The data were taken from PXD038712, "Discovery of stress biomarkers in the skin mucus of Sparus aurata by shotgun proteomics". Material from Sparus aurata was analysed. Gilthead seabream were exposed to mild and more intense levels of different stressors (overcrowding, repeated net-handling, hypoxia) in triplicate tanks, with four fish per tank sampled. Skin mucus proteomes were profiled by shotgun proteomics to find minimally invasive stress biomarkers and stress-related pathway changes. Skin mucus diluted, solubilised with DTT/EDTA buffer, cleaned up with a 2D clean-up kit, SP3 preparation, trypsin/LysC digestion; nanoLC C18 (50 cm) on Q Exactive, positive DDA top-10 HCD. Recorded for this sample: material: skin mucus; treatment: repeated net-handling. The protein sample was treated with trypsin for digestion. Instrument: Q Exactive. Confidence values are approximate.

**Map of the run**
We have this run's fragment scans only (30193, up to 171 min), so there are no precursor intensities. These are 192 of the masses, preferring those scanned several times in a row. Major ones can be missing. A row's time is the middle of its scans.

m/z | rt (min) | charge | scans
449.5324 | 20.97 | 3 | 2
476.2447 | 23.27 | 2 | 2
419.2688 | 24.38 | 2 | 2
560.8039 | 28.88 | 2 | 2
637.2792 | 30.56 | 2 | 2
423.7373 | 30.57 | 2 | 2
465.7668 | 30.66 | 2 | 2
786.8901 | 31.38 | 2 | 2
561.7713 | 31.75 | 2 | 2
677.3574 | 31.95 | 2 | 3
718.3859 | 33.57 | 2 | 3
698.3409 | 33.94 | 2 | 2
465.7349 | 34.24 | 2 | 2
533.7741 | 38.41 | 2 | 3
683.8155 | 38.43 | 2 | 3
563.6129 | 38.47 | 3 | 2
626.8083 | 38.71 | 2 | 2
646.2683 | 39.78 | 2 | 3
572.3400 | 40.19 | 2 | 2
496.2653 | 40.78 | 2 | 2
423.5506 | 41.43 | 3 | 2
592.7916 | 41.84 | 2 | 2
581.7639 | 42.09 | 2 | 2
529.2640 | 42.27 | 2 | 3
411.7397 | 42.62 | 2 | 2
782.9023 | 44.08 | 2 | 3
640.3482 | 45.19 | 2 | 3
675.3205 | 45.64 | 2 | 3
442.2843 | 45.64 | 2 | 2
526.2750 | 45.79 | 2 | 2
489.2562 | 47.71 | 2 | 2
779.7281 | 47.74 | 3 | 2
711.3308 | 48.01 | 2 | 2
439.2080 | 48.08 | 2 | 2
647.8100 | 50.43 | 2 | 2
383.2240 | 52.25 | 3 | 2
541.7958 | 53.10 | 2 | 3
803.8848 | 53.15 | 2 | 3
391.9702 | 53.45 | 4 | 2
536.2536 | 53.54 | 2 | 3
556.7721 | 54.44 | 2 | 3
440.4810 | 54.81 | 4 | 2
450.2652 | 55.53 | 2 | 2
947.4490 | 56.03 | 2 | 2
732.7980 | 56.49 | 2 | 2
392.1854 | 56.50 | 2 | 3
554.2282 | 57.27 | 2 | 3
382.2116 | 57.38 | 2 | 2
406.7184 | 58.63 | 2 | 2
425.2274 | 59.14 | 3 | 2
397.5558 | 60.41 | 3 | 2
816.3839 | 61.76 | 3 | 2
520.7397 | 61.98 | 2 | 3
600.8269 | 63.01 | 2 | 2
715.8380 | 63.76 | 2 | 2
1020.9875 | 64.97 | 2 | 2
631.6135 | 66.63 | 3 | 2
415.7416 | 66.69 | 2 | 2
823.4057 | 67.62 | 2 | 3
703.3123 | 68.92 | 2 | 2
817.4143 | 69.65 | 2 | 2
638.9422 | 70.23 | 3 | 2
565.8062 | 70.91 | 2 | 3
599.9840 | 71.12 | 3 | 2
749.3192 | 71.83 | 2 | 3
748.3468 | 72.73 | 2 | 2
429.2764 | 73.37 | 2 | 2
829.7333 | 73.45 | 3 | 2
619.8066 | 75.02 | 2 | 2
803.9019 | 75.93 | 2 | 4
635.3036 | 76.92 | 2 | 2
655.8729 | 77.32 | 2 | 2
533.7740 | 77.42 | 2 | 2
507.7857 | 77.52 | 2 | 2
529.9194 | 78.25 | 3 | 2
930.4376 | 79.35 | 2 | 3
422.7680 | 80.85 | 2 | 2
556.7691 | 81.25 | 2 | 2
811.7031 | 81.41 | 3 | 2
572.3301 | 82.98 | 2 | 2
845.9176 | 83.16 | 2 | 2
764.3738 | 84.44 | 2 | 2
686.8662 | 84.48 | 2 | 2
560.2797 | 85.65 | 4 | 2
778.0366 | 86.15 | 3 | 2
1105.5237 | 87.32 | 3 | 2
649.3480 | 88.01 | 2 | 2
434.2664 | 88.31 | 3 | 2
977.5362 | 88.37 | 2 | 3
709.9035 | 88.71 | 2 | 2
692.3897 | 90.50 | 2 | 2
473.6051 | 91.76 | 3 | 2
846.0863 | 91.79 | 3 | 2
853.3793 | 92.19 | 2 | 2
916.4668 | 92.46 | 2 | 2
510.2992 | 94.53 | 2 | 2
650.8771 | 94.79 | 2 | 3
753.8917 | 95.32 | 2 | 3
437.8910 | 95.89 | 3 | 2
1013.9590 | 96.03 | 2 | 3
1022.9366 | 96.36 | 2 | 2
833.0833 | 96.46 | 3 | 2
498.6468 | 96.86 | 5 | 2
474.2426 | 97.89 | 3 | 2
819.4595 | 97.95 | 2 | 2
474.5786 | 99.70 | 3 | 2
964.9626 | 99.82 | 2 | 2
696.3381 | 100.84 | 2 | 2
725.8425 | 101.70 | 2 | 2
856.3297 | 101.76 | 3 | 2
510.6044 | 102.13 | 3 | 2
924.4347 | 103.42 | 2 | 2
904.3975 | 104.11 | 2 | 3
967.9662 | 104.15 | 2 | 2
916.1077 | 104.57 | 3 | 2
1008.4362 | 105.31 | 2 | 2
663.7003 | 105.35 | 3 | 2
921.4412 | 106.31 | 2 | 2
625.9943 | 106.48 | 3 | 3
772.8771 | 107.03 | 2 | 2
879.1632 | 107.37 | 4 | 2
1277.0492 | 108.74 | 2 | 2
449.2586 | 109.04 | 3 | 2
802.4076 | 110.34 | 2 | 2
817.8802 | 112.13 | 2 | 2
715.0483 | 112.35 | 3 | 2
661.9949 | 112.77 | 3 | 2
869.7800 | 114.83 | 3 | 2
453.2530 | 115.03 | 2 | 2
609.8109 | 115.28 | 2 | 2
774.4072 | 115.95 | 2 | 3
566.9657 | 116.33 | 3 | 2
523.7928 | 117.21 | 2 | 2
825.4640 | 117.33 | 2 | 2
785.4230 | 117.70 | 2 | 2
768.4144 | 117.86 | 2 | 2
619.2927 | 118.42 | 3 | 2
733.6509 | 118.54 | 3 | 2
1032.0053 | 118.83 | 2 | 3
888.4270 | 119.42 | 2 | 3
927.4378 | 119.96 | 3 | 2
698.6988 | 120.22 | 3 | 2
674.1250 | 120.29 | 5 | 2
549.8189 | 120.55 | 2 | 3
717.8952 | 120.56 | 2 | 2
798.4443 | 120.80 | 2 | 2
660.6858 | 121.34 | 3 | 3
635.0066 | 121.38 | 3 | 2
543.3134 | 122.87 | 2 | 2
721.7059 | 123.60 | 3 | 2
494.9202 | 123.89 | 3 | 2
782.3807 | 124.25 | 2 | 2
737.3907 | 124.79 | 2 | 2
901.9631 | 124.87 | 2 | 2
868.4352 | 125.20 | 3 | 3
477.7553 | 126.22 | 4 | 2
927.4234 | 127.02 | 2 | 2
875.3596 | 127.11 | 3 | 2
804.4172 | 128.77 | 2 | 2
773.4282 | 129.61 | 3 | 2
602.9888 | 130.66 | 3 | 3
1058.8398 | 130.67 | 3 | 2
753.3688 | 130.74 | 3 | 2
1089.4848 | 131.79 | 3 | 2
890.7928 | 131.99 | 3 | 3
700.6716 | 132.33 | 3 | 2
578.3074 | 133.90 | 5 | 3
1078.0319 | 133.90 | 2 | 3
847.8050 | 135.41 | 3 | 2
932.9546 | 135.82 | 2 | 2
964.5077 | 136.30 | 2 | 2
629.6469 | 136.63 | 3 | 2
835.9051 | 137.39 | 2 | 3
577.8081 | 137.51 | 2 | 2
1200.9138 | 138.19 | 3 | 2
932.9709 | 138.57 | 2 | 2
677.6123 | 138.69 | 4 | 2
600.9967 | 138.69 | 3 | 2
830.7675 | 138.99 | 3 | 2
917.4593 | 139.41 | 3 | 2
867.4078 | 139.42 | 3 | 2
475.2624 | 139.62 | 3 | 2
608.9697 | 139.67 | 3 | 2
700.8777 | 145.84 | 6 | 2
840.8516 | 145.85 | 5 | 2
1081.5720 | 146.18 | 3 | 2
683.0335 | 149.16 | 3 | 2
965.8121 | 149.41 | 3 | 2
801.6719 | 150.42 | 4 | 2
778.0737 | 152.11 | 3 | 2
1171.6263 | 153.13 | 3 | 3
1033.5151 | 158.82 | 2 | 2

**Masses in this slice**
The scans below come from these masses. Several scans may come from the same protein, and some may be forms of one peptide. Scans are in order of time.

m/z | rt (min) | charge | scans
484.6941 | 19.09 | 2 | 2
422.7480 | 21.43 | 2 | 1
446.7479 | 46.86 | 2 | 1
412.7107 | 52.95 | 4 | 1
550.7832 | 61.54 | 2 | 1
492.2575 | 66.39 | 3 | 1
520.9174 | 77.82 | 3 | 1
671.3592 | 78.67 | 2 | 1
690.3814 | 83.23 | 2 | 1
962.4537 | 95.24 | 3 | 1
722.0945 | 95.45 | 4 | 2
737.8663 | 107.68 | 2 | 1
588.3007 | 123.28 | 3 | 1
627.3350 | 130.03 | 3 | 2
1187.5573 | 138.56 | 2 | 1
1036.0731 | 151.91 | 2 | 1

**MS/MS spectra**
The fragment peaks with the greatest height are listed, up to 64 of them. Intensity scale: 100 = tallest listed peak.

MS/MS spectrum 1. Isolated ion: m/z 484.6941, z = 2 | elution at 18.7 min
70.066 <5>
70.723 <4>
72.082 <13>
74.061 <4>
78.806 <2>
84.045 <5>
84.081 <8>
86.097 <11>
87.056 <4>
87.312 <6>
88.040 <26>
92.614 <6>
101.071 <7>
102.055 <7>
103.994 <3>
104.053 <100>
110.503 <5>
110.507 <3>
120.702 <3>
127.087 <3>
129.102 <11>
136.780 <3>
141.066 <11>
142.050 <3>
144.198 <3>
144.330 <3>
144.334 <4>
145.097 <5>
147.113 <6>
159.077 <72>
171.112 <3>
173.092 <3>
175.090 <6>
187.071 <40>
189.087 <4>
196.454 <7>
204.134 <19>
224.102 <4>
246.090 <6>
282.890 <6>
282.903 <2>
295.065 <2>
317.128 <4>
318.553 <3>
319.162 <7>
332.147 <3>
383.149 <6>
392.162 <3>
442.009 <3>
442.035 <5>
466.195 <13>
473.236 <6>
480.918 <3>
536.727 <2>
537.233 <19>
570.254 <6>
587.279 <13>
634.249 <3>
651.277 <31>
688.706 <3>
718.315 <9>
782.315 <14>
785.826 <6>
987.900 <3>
Ions assigned:
84.081: Imm-K-NH3
87.056: Imm-N
88.040: a1+
104.053: Imm-M
129.102: y1-H2O+
147.113: y1+
159.077: a2+
187.071: b2+
204.134: y2+
246.090: MN internal
317.128: AMN internal
319.162: y3+
383.149: y7-NH3++
466.195: y4+
473.236: y5-CH4SO+
537.233: y5+
587.279: y6-CH4SO+
634.249: y6-NH3+
651.277: y6+
718.315: y7-CH4SO+
782.315: y7+
Candidates:
1) DAMNAM[Oxidation]N[Deamidated]GK | 0.99

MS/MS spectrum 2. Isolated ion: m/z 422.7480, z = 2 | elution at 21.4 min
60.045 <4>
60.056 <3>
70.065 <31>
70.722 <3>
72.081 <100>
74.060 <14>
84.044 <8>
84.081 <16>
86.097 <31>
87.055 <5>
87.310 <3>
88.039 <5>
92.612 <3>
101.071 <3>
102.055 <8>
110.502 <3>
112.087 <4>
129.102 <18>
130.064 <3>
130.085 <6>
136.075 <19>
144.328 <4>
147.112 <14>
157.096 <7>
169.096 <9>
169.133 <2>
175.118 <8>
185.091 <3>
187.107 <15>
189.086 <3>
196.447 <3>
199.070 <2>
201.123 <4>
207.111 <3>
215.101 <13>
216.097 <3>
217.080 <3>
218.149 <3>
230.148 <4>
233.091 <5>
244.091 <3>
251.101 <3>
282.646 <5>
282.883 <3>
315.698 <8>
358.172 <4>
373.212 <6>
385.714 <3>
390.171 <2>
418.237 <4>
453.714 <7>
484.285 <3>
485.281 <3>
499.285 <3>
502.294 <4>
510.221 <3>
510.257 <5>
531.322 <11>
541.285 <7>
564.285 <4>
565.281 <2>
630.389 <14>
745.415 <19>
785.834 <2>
Ions assigned:
72.081: Imm-V
84.081: Imm-K-NH3
86.097: Imm-L/I
88.039: Imm-D
112.087: Imm-R-NH3
129.102: y1-H2O+
130.085: y1-NH3+
147.112: y1+
187.107: a2+
215.101: b2+
315.698: y5++
373.212: y6++
418.237: y3+
484.285: DVIR internal
531.322: y4+
630.389: y5+
745.415: y6+
Candidates:
1) VDVIRDK | 0.99

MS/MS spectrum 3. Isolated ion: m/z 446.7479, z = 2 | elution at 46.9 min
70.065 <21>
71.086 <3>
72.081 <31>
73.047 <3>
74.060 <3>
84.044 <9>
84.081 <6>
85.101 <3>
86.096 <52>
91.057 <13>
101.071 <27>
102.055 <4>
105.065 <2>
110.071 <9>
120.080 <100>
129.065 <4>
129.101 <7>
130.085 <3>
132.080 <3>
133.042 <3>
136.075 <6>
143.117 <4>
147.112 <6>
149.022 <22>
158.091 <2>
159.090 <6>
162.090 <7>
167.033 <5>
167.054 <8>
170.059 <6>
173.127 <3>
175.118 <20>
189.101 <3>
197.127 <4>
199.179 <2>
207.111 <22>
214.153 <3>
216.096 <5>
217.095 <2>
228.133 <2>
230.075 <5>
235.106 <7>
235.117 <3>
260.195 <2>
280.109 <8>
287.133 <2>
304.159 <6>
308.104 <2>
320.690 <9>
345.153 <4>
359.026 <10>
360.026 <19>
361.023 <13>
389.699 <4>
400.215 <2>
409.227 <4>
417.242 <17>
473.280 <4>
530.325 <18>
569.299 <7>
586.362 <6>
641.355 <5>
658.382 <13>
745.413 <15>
Ions assigned:
84.044: Imm-E-H2O
86.096: Imm-L/I
101.071: Imm-Q
102.055: Imm-E
120.080: Imm-F
158.091: y1-NH3+
175.118: y1+
207.111: a2+
216.096: SQ internal
217.095: b2-H2O+
235.106: b2+
287.133: y2-NH3+
304.159: y2+
320.690: y5-H2O++
345.153: b3-H2O+
400.215: y3-NH3+
417.242: y3+
530.325: y4+
641.355: y5-NH3+
658.382: y5+
745.413: y6+
Candidates:
1) FSQILER | 0.99

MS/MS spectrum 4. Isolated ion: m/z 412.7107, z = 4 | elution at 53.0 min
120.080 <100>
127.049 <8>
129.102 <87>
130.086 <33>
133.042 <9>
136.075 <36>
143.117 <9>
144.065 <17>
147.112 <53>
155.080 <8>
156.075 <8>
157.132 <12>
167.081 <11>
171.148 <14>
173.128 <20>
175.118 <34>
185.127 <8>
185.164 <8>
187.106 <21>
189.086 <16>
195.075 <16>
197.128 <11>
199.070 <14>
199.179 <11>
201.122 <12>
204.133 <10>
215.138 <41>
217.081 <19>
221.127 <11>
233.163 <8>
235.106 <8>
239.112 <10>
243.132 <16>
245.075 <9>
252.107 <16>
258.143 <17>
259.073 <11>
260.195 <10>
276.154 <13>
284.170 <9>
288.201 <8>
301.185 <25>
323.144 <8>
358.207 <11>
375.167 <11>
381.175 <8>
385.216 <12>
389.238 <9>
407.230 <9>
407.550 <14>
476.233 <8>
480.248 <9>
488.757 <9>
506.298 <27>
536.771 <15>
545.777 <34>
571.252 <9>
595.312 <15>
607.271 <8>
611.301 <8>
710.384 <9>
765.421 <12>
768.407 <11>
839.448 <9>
Ions assigned:
120.080: Imm-F
129.102: y1-H2O+
130.086: y1-NH3+
147.112: y1+
215.138: a2+
243.132: b2+
252.107: GGH internal
258.143: TVG internal
284.170: y2+
323.144: GGHA internal
385.216: y3+
480.248: y8-NH3++
488.757: y8++
536.771: y10-H2O++
545.777: y10++
595.312: y11++
768.407: y6+
839.448: y7+
Candidates:
1) LEDTVGGHAHFVTHK | 0.99

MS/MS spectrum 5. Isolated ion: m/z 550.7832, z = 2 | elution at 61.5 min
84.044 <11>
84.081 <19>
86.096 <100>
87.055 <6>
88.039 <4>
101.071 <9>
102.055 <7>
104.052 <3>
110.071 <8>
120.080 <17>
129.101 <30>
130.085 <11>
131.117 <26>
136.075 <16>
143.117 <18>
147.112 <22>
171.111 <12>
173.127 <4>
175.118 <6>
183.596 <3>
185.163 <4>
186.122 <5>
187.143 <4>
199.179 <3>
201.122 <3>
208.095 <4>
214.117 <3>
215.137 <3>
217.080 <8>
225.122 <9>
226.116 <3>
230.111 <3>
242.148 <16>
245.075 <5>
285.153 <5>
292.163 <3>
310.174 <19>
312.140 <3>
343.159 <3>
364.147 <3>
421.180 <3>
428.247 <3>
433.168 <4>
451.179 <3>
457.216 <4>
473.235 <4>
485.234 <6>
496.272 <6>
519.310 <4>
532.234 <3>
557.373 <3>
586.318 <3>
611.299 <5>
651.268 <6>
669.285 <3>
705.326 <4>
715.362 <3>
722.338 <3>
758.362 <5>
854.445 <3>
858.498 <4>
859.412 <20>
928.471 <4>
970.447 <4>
Ions assigned:
84.044: Imm-Q-NH3
84.081: Imm-K-NH3
86.096: Imm-L/I
88.039: Imm-D
101.071: Imm-Q
120.080: Imm-F
129.101: y1-H2O+
130.085: y1-NH3+
136.075: Imm-Y
147.112: y1+
225.122: b2-NH3+
230.111: QT internal
242.148: b2+
292.163: y2-H2O+
310.174: y2+
364.147: TFD internal
451.179: TFDS internal
473.235: b4-NH3+
485.234: y8-H2O++
496.272: y4+
611.299: y5+
758.362: y6+
859.412: y7+
970.447: y8-NH3+
Candidates:
1) LQTFDSVYK | 0.99
Likely co-fragmented peptide: VANVELYYK (2+), giving b2+ 171.111, b3+ 285.153, y4+ 586.318, y5+ 715.362, y7+ 928.471

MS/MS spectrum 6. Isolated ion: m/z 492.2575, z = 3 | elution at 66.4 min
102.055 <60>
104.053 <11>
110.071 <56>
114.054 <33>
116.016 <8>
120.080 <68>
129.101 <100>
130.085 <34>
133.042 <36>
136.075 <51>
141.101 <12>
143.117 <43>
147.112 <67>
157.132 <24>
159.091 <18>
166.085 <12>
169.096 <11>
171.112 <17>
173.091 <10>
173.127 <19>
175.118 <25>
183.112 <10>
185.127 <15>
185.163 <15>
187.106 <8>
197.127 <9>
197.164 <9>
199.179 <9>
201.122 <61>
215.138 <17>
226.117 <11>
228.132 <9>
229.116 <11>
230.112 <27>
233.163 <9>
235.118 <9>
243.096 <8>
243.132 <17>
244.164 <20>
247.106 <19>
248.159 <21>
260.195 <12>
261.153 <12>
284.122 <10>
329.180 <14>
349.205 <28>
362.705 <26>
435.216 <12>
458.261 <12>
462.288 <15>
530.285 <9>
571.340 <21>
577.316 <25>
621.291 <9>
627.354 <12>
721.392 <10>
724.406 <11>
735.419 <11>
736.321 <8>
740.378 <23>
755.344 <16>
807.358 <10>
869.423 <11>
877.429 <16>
Ions assigned:
102.055: Imm-E
129.101: y1-H2O+
130.085: y1-NH3+
147.112: y1+
159.091: Imm-W
166.085: y3-NH3++
173.091: b3++
261.153: y2+
435.216: y4+
458.261: b4+
571.340: b5+
621.291: y5+
736.321: y6+
807.358: y7+
Candidates:
1) KSELLPADWSSNK | 0.99

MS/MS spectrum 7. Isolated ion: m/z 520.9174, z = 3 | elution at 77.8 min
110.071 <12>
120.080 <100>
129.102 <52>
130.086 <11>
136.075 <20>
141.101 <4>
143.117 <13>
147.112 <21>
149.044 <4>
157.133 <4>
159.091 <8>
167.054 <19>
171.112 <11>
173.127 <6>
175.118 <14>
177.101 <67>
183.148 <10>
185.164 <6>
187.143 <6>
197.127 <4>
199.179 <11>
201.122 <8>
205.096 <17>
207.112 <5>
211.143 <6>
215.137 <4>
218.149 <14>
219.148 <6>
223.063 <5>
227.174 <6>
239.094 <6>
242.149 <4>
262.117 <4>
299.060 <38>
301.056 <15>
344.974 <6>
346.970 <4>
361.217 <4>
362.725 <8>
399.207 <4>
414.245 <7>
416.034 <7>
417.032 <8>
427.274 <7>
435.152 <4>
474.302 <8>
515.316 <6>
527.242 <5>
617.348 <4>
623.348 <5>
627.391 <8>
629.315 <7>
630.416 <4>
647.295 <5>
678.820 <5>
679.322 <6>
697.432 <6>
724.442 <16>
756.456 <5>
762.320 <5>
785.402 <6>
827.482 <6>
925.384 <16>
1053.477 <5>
Ions assigned:
120.080: Imm-F
129.102: y1-H2O+
130.086: y1-NH3+
136.075: Imm-Y
147.112: y1+
177.101: a2+
201.122: y2-NH3+
205.096: b2+
218.149: y2+
262.117: b3+
527.242: y9++
647.295: y6+
678.820: y12++
679.322: y12++ iso1
762.320: y7+
925.384: y8+
1053.477: y9+
Candidates:
1) GFGFVKYDNAEDAK | 0.99

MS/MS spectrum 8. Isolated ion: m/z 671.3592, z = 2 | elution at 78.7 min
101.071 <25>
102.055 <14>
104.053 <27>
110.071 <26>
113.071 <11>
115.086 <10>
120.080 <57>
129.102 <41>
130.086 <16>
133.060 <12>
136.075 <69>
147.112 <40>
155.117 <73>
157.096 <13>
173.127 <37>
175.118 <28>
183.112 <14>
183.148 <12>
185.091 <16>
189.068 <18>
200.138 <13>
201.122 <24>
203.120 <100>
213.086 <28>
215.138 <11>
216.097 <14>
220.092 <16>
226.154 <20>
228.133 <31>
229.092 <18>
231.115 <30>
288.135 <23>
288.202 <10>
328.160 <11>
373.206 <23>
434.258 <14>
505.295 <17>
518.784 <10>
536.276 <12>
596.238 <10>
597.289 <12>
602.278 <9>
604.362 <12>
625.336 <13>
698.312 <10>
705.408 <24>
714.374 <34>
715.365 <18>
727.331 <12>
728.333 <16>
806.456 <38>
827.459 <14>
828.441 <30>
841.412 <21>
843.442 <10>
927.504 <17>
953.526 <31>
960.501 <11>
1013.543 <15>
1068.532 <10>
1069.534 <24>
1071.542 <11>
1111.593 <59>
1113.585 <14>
Ions assigned:
104.053: Imm-M
120.080: Imm-F
129.102: y1-H2O+
130.086: y1-NH3+
147.112: y1+
203.120: a2+
231.115: b2+
288.135: b3+
373.206: TTVA internal
434.258: y4+
505.295: y5+
518.784: y10-H2O++
604.362: y6+
705.408: y7+
806.456: y8+
953.526: y9+
1111.593: y11+
Candidates:
1) VMGTFTTVASTVK | 0.99

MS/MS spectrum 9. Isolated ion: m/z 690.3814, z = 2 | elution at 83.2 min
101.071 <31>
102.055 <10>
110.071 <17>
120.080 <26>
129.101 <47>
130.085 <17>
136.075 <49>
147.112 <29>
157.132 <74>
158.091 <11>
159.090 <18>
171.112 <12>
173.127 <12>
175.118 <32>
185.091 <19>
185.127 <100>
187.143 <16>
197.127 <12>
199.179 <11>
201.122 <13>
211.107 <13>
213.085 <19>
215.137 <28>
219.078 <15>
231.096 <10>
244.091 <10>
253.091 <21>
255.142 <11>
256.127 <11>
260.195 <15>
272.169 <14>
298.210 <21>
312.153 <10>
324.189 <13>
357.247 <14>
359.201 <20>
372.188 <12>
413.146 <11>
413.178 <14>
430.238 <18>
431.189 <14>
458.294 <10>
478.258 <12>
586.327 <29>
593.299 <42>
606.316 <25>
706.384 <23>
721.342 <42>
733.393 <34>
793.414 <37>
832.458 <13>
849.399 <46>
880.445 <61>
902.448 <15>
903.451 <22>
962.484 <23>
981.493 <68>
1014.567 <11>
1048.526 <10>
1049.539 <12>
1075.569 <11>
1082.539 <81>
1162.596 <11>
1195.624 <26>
Ions assigned:
136.075: Imm-Y
157.132: a2+
158.091: y1-NH3+
173.127: SL-CO internal
175.118: y1+
185.091: SP internal
185.127: b2+
187.143: LT-CO internal
197.127: LT-H2O internal
201.122: SL internal
215.137: LT internal
255.142: y2-NH3+
256.127: ASP internal
272.169: y2+
298.210: b3+
359.201: y3+
430.238: y4+
593.299: y5+
706.384: y6+
793.414: y7+
880.445: y8+
981.493: y9+
1082.539: y10+
1195.624: y11+
Candidates:
1) ALLTTSSLYASPR | 0.99

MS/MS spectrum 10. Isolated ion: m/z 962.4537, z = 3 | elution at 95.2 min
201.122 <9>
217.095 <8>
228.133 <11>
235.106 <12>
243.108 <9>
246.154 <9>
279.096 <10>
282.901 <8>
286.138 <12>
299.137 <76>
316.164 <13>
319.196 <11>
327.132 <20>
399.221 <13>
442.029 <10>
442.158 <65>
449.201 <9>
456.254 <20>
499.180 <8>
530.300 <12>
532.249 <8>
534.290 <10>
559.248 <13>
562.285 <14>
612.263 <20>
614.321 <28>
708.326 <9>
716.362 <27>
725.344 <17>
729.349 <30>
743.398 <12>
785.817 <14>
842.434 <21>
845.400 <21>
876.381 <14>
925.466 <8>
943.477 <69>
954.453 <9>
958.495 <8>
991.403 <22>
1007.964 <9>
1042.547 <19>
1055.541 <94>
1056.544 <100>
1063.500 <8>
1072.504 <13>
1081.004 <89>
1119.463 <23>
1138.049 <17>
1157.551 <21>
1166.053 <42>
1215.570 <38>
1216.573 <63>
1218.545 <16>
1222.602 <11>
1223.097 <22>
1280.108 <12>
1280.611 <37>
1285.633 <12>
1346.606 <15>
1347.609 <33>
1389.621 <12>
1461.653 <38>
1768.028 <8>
Ions assigned:
201.122: VT internal
228.133: QV internal
279.096: YD internal
286.138: DLG internal
299.137: a2+
319.196: y3+
327.132: b2+
399.221: DLGL internal
442.158: b3+
449.201: YDLG internal
456.254: y4+
532.249: PYRD internal
562.285: b9-H2O++
612.263: b5+
614.321: y6+
725.344: b6+
729.349: y7+
842.434: y8+
925.466: y9-H2O+
943.477: y9+
1042.547: y10+
1081.004: y19++
1157.551: y21-NH3++
1166.053: y21++
1222.602: y22++
1223.097: y22++ iso1
1280.108: y23++
1285.633: y12+
Candidates:
1) YYDLGLPYRDQTDDQVTIDSAHATK | 0.99
Likely co-fragmented peptide: FSVQNMC[Carbamidomethyl]PIEGEANVAR (2+), giving b2+ 235.106, y2+ 246.154, y5+ 530.300, y7+ 716.362, y8+ 845.400, y9+ 958.495, y10+ 1055.541, y11+ 1215.570, y12+ 1346.606

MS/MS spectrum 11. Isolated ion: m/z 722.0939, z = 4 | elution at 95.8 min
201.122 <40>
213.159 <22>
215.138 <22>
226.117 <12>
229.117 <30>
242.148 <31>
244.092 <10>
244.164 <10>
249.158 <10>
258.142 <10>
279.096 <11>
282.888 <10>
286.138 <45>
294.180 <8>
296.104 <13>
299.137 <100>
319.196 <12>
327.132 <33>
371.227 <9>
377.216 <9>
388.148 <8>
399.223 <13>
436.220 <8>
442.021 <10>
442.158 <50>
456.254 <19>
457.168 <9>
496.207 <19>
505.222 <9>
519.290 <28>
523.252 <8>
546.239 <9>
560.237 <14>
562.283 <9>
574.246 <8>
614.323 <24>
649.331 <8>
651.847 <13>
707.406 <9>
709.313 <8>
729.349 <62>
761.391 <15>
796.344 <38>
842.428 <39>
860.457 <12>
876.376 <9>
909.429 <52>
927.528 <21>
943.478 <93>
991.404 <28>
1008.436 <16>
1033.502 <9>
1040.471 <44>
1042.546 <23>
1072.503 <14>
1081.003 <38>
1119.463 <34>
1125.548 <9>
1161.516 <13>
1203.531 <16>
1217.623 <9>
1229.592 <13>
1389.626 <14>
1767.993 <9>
The same neutral mass as scan 10, in a different charge state. The peaks in common include scan 10's y3+, y4+, y6+, y7+, y8+, y9+, y10+ and y19++.
Ions assigned:
286.138: DLG internal
299.137: a2+
319.196: y3+
327.132: b2+
399.223: DLGL internal
442.158: b3+
456.254: y4+
562.283: b9-H2O++
614.323: y6+
729.349: y7+
842.428: y8+
943.478: y9+
1042.546: y10+
1081.003: y19++
Candidates:
1) YYDLGLPYRDQTDDQVTIDSAHATK | 0.90

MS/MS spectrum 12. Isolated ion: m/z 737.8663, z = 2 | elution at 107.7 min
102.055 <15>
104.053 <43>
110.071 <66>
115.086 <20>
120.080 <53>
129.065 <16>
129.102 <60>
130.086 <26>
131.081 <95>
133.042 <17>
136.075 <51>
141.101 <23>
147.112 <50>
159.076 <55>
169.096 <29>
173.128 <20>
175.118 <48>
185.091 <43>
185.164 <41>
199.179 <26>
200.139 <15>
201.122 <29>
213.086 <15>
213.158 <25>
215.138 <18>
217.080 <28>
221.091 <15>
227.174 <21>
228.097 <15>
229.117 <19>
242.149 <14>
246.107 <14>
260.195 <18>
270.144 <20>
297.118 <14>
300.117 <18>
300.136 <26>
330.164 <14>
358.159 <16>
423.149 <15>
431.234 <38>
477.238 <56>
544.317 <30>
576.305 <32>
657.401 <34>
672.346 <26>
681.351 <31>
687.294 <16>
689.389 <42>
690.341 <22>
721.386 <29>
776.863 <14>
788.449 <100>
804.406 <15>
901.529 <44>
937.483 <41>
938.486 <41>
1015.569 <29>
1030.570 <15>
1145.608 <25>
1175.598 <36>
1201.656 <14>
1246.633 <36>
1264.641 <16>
Ions assigned:
104.053: Imm-M
133.042: Imm-C(cam)
175.118: y1+
242.149: LGA internal
300.136: b3+
431.234: y4+
544.317: y5+
657.401: y6+
672.346: y12++
687.294: b6+
901.529: y8+
1015.569: y9+
1175.598: y10+
1246.633: y11+
Candidates:
1) MPAC[Carbamidomethyl]NLMLLGAQR | 0.99

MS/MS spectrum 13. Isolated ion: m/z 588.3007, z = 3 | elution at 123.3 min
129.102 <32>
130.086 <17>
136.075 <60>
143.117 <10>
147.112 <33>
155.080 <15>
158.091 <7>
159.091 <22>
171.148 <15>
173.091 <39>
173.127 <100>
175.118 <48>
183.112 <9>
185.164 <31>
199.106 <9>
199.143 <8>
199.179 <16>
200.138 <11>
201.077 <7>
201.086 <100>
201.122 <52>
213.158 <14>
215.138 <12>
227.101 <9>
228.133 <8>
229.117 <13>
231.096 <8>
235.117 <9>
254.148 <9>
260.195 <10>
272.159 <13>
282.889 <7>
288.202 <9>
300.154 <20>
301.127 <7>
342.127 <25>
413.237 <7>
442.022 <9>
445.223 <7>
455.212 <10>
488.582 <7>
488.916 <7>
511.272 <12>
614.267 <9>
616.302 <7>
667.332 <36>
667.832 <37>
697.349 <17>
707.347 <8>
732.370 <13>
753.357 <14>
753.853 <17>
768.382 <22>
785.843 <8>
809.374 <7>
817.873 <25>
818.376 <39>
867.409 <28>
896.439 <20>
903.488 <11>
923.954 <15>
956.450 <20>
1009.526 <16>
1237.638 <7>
Ions assigned:
158.091: y1-NH3+
159.091: Imm-W
173.091: a2+
175.118: y1+
201.086: b2+
272.159: a3+
300.154: b3+
342.127: PED internal
455.212: EVPE internal
488.582: y12+++
488.916: y12+++ iso1
511.272: y4+
697.349: y5+
732.370: y12++
768.382: y6+
896.439: y7+
1009.526: y8+
1237.638: y10+
Candidates:
1) AEVPEDILQAWAQHR | 0.99

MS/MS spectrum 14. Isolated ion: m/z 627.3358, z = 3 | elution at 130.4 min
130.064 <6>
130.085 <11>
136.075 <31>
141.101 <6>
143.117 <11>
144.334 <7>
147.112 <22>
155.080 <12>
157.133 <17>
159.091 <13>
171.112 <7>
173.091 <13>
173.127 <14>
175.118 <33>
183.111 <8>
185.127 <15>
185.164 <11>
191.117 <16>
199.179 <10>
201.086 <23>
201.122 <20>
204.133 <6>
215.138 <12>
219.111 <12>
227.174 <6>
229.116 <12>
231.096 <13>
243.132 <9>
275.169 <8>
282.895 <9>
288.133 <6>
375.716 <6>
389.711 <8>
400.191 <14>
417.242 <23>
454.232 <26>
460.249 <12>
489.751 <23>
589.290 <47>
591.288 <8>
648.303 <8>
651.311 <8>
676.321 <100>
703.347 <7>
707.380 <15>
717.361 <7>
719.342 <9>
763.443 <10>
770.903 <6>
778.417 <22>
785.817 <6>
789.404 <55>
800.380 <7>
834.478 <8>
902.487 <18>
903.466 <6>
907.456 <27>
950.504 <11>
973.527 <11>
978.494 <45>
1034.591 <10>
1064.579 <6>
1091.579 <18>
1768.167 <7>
Ions assigned:
157.133: LA-CO internal
173.091: AE-CO internal
173.127: LS-CO internal
175.118: y1+
183.111: LS-H2O internal
185.127: LA internal
199.179: LL-CO internal
201.086: AE internal
201.122: LS internal
215.138: LE-CO internal
227.174: LL internal
229.116: DL internal
243.132: LE internal
389.711: b7++
400.191: b3+
417.242: y3+
454.232: b8++
489.751: b9++
589.290: y5+
676.321: y6+
707.380: b6+
778.417: b7+
789.404: y7+
902.487: y8+
907.456: b8+
950.504: a9+
973.527: y9+
978.494: b9+
1091.579: b10+
Candidates:
1) ERNPPLAEALLSGDLER | 0.99

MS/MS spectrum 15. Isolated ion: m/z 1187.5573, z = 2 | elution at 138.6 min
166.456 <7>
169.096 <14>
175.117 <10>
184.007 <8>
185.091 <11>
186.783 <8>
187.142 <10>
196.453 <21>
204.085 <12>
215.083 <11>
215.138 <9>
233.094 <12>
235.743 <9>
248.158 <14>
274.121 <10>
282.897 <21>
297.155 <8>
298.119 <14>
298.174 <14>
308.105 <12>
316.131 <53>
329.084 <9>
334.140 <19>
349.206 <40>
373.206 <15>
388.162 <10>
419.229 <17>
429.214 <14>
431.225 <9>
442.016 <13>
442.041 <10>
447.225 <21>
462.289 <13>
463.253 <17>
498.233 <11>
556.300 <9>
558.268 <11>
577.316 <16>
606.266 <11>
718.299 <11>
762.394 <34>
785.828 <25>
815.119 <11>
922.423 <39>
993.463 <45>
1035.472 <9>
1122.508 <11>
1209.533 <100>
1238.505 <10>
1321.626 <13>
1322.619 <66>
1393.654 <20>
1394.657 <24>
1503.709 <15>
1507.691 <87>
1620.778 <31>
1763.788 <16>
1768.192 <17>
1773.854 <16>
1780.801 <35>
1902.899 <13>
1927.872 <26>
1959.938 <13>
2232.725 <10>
Ions assigned:
187.142: TL-CO internal
215.083: b2-H2O+
215.138: TL internal
233.094: b2+
248.158: y2+
274.121: C[Carbamidomethyl]I internal
308.105: FC[Carbamidomethyl] internal
316.131: b3-H2O+
334.140: b3+
349.206: y3+
388.162: C[Carbamidomethyl]IN internal
419.229: a4+
429.214: b4-H2O+
447.225: b4+
462.289: y4+
463.253: TTLF internal
577.316: y5+
762.394: y7+
922.423: y8+
993.463: y9+
1122.508: y10+
1209.533: y11+
1322.619: y12+
1393.654: y13+
1394.657: y13+ iso1
1507.691: y14+
1620.778: y15+
1763.788: y16-NH3+
1780.801: y16+
1927.872: y17+
Candidates:
1) MTTLFC[Carbamidomethyl]INALSEAC[Carbamidomethyl]GQDITTK | 0.99

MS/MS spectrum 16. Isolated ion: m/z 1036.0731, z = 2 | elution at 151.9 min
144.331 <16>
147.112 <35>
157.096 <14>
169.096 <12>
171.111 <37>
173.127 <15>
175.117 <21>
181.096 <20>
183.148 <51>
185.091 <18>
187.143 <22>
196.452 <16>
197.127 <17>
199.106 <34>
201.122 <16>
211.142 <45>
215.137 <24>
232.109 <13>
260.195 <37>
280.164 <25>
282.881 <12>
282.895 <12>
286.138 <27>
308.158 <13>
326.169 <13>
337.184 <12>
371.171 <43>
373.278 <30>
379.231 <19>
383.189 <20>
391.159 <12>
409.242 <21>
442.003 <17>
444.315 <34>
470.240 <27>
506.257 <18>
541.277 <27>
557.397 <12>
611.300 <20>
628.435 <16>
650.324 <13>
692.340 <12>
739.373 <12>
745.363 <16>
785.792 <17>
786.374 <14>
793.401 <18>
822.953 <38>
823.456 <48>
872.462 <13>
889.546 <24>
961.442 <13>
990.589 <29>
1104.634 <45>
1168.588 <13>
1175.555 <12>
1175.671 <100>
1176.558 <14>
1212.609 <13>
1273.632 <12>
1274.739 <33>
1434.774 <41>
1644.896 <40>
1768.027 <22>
Ions assigned:
147.112: y1+
201.122: a2+
260.195: y2+
286.138: SPT internal
308.158: b3-H2O+
326.169: b3+
371.171: PLC[Carbamidomethyl] internal
373.278: y3+
383.189: SPTP internal
409.242: PTPL internal
444.315: y4+
470.240: PLC[Carbamidomethyl]V internal
506.257: b5-H2O+
541.277: PLC[Carbamidomethyl]VA internal
557.397: y5+
628.435: y6+
822.953: y15++
823.456: y15++ iso1
889.546: y8+
990.589: y9+
1104.634: y10+
1175.671: y11+
1274.739: y12+
1434.774: y13+
1644.896: y15+
Candidates:
1) [Acetyl]-VSPTPLC[Carbamidomethyl]VANTNFALALLK | 0.90

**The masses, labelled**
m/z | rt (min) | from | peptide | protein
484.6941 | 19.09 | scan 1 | DAMNAM[Oxidation]N[Deamidated]GK | cirbpa
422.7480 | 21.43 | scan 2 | VDVIRDK | cirbpa
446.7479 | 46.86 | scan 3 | FSQILER | IDH2
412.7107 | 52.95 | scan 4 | LEDTVGGHAHFVTHK | MYO1C
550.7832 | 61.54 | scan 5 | LQTFDSVYK | psmf1
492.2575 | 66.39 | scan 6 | KSELLPADWSSNK | psmf1
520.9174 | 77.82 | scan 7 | GFGFVKYDNAEDAK | cirbpa
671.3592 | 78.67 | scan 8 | VMGTFTTVASTVK | SRPRA
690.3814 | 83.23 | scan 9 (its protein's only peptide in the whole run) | ALLTTSSLYASPR | SYNJ1 (rests on one peptide)
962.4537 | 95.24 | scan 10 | YYDLGLPYRDQTDDQVTIDSAHATK | IDH2
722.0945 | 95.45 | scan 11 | YYDLGLPYRDQTDDQVTIDSAHATK | IDH2
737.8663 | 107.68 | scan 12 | MPAC[Carbamidomethyl]NLMLLGAQR | PRPF31
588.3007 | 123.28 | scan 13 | AEVPEDILQAWAQHR | TBRG4
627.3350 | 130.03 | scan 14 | ERNPPLAEALLSGDLER | DDI2
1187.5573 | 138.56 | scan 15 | MTTLFC[Carbamidomethyl]INALSEAC[Carbamidomethyl]GQDITTK | PPP2R1B
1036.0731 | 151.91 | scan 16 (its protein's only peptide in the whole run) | [Acetyl]-VSPTPLC[Carbamidomethyl]VANTNFALALLK | Leukocyte elastase inhibitor (A0A671Z2S9) (rests on one peptide)

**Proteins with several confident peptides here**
- Scans 1, 2 and 7: 3 peptides of Cold inducible RNA binding protein a (cirbpa, A0A671WTP3). These scans cover residues 34-40 and 47-69 of its 182 residues.
- Scans 3, 10 and 11: 2 peptides of Isocitrate dehydrogenase [NADP] (IDH2, A0A671XGY4). These scans cover residues 81-105 and 394-400 of its 451 residues.
- Scans 5 and 6: 2 peptides of Proteasome inhibitor PI31 subunit (psmf1, A0A671WCL8). These scans cover residues 50-62 and 117-125 of its 276 residues.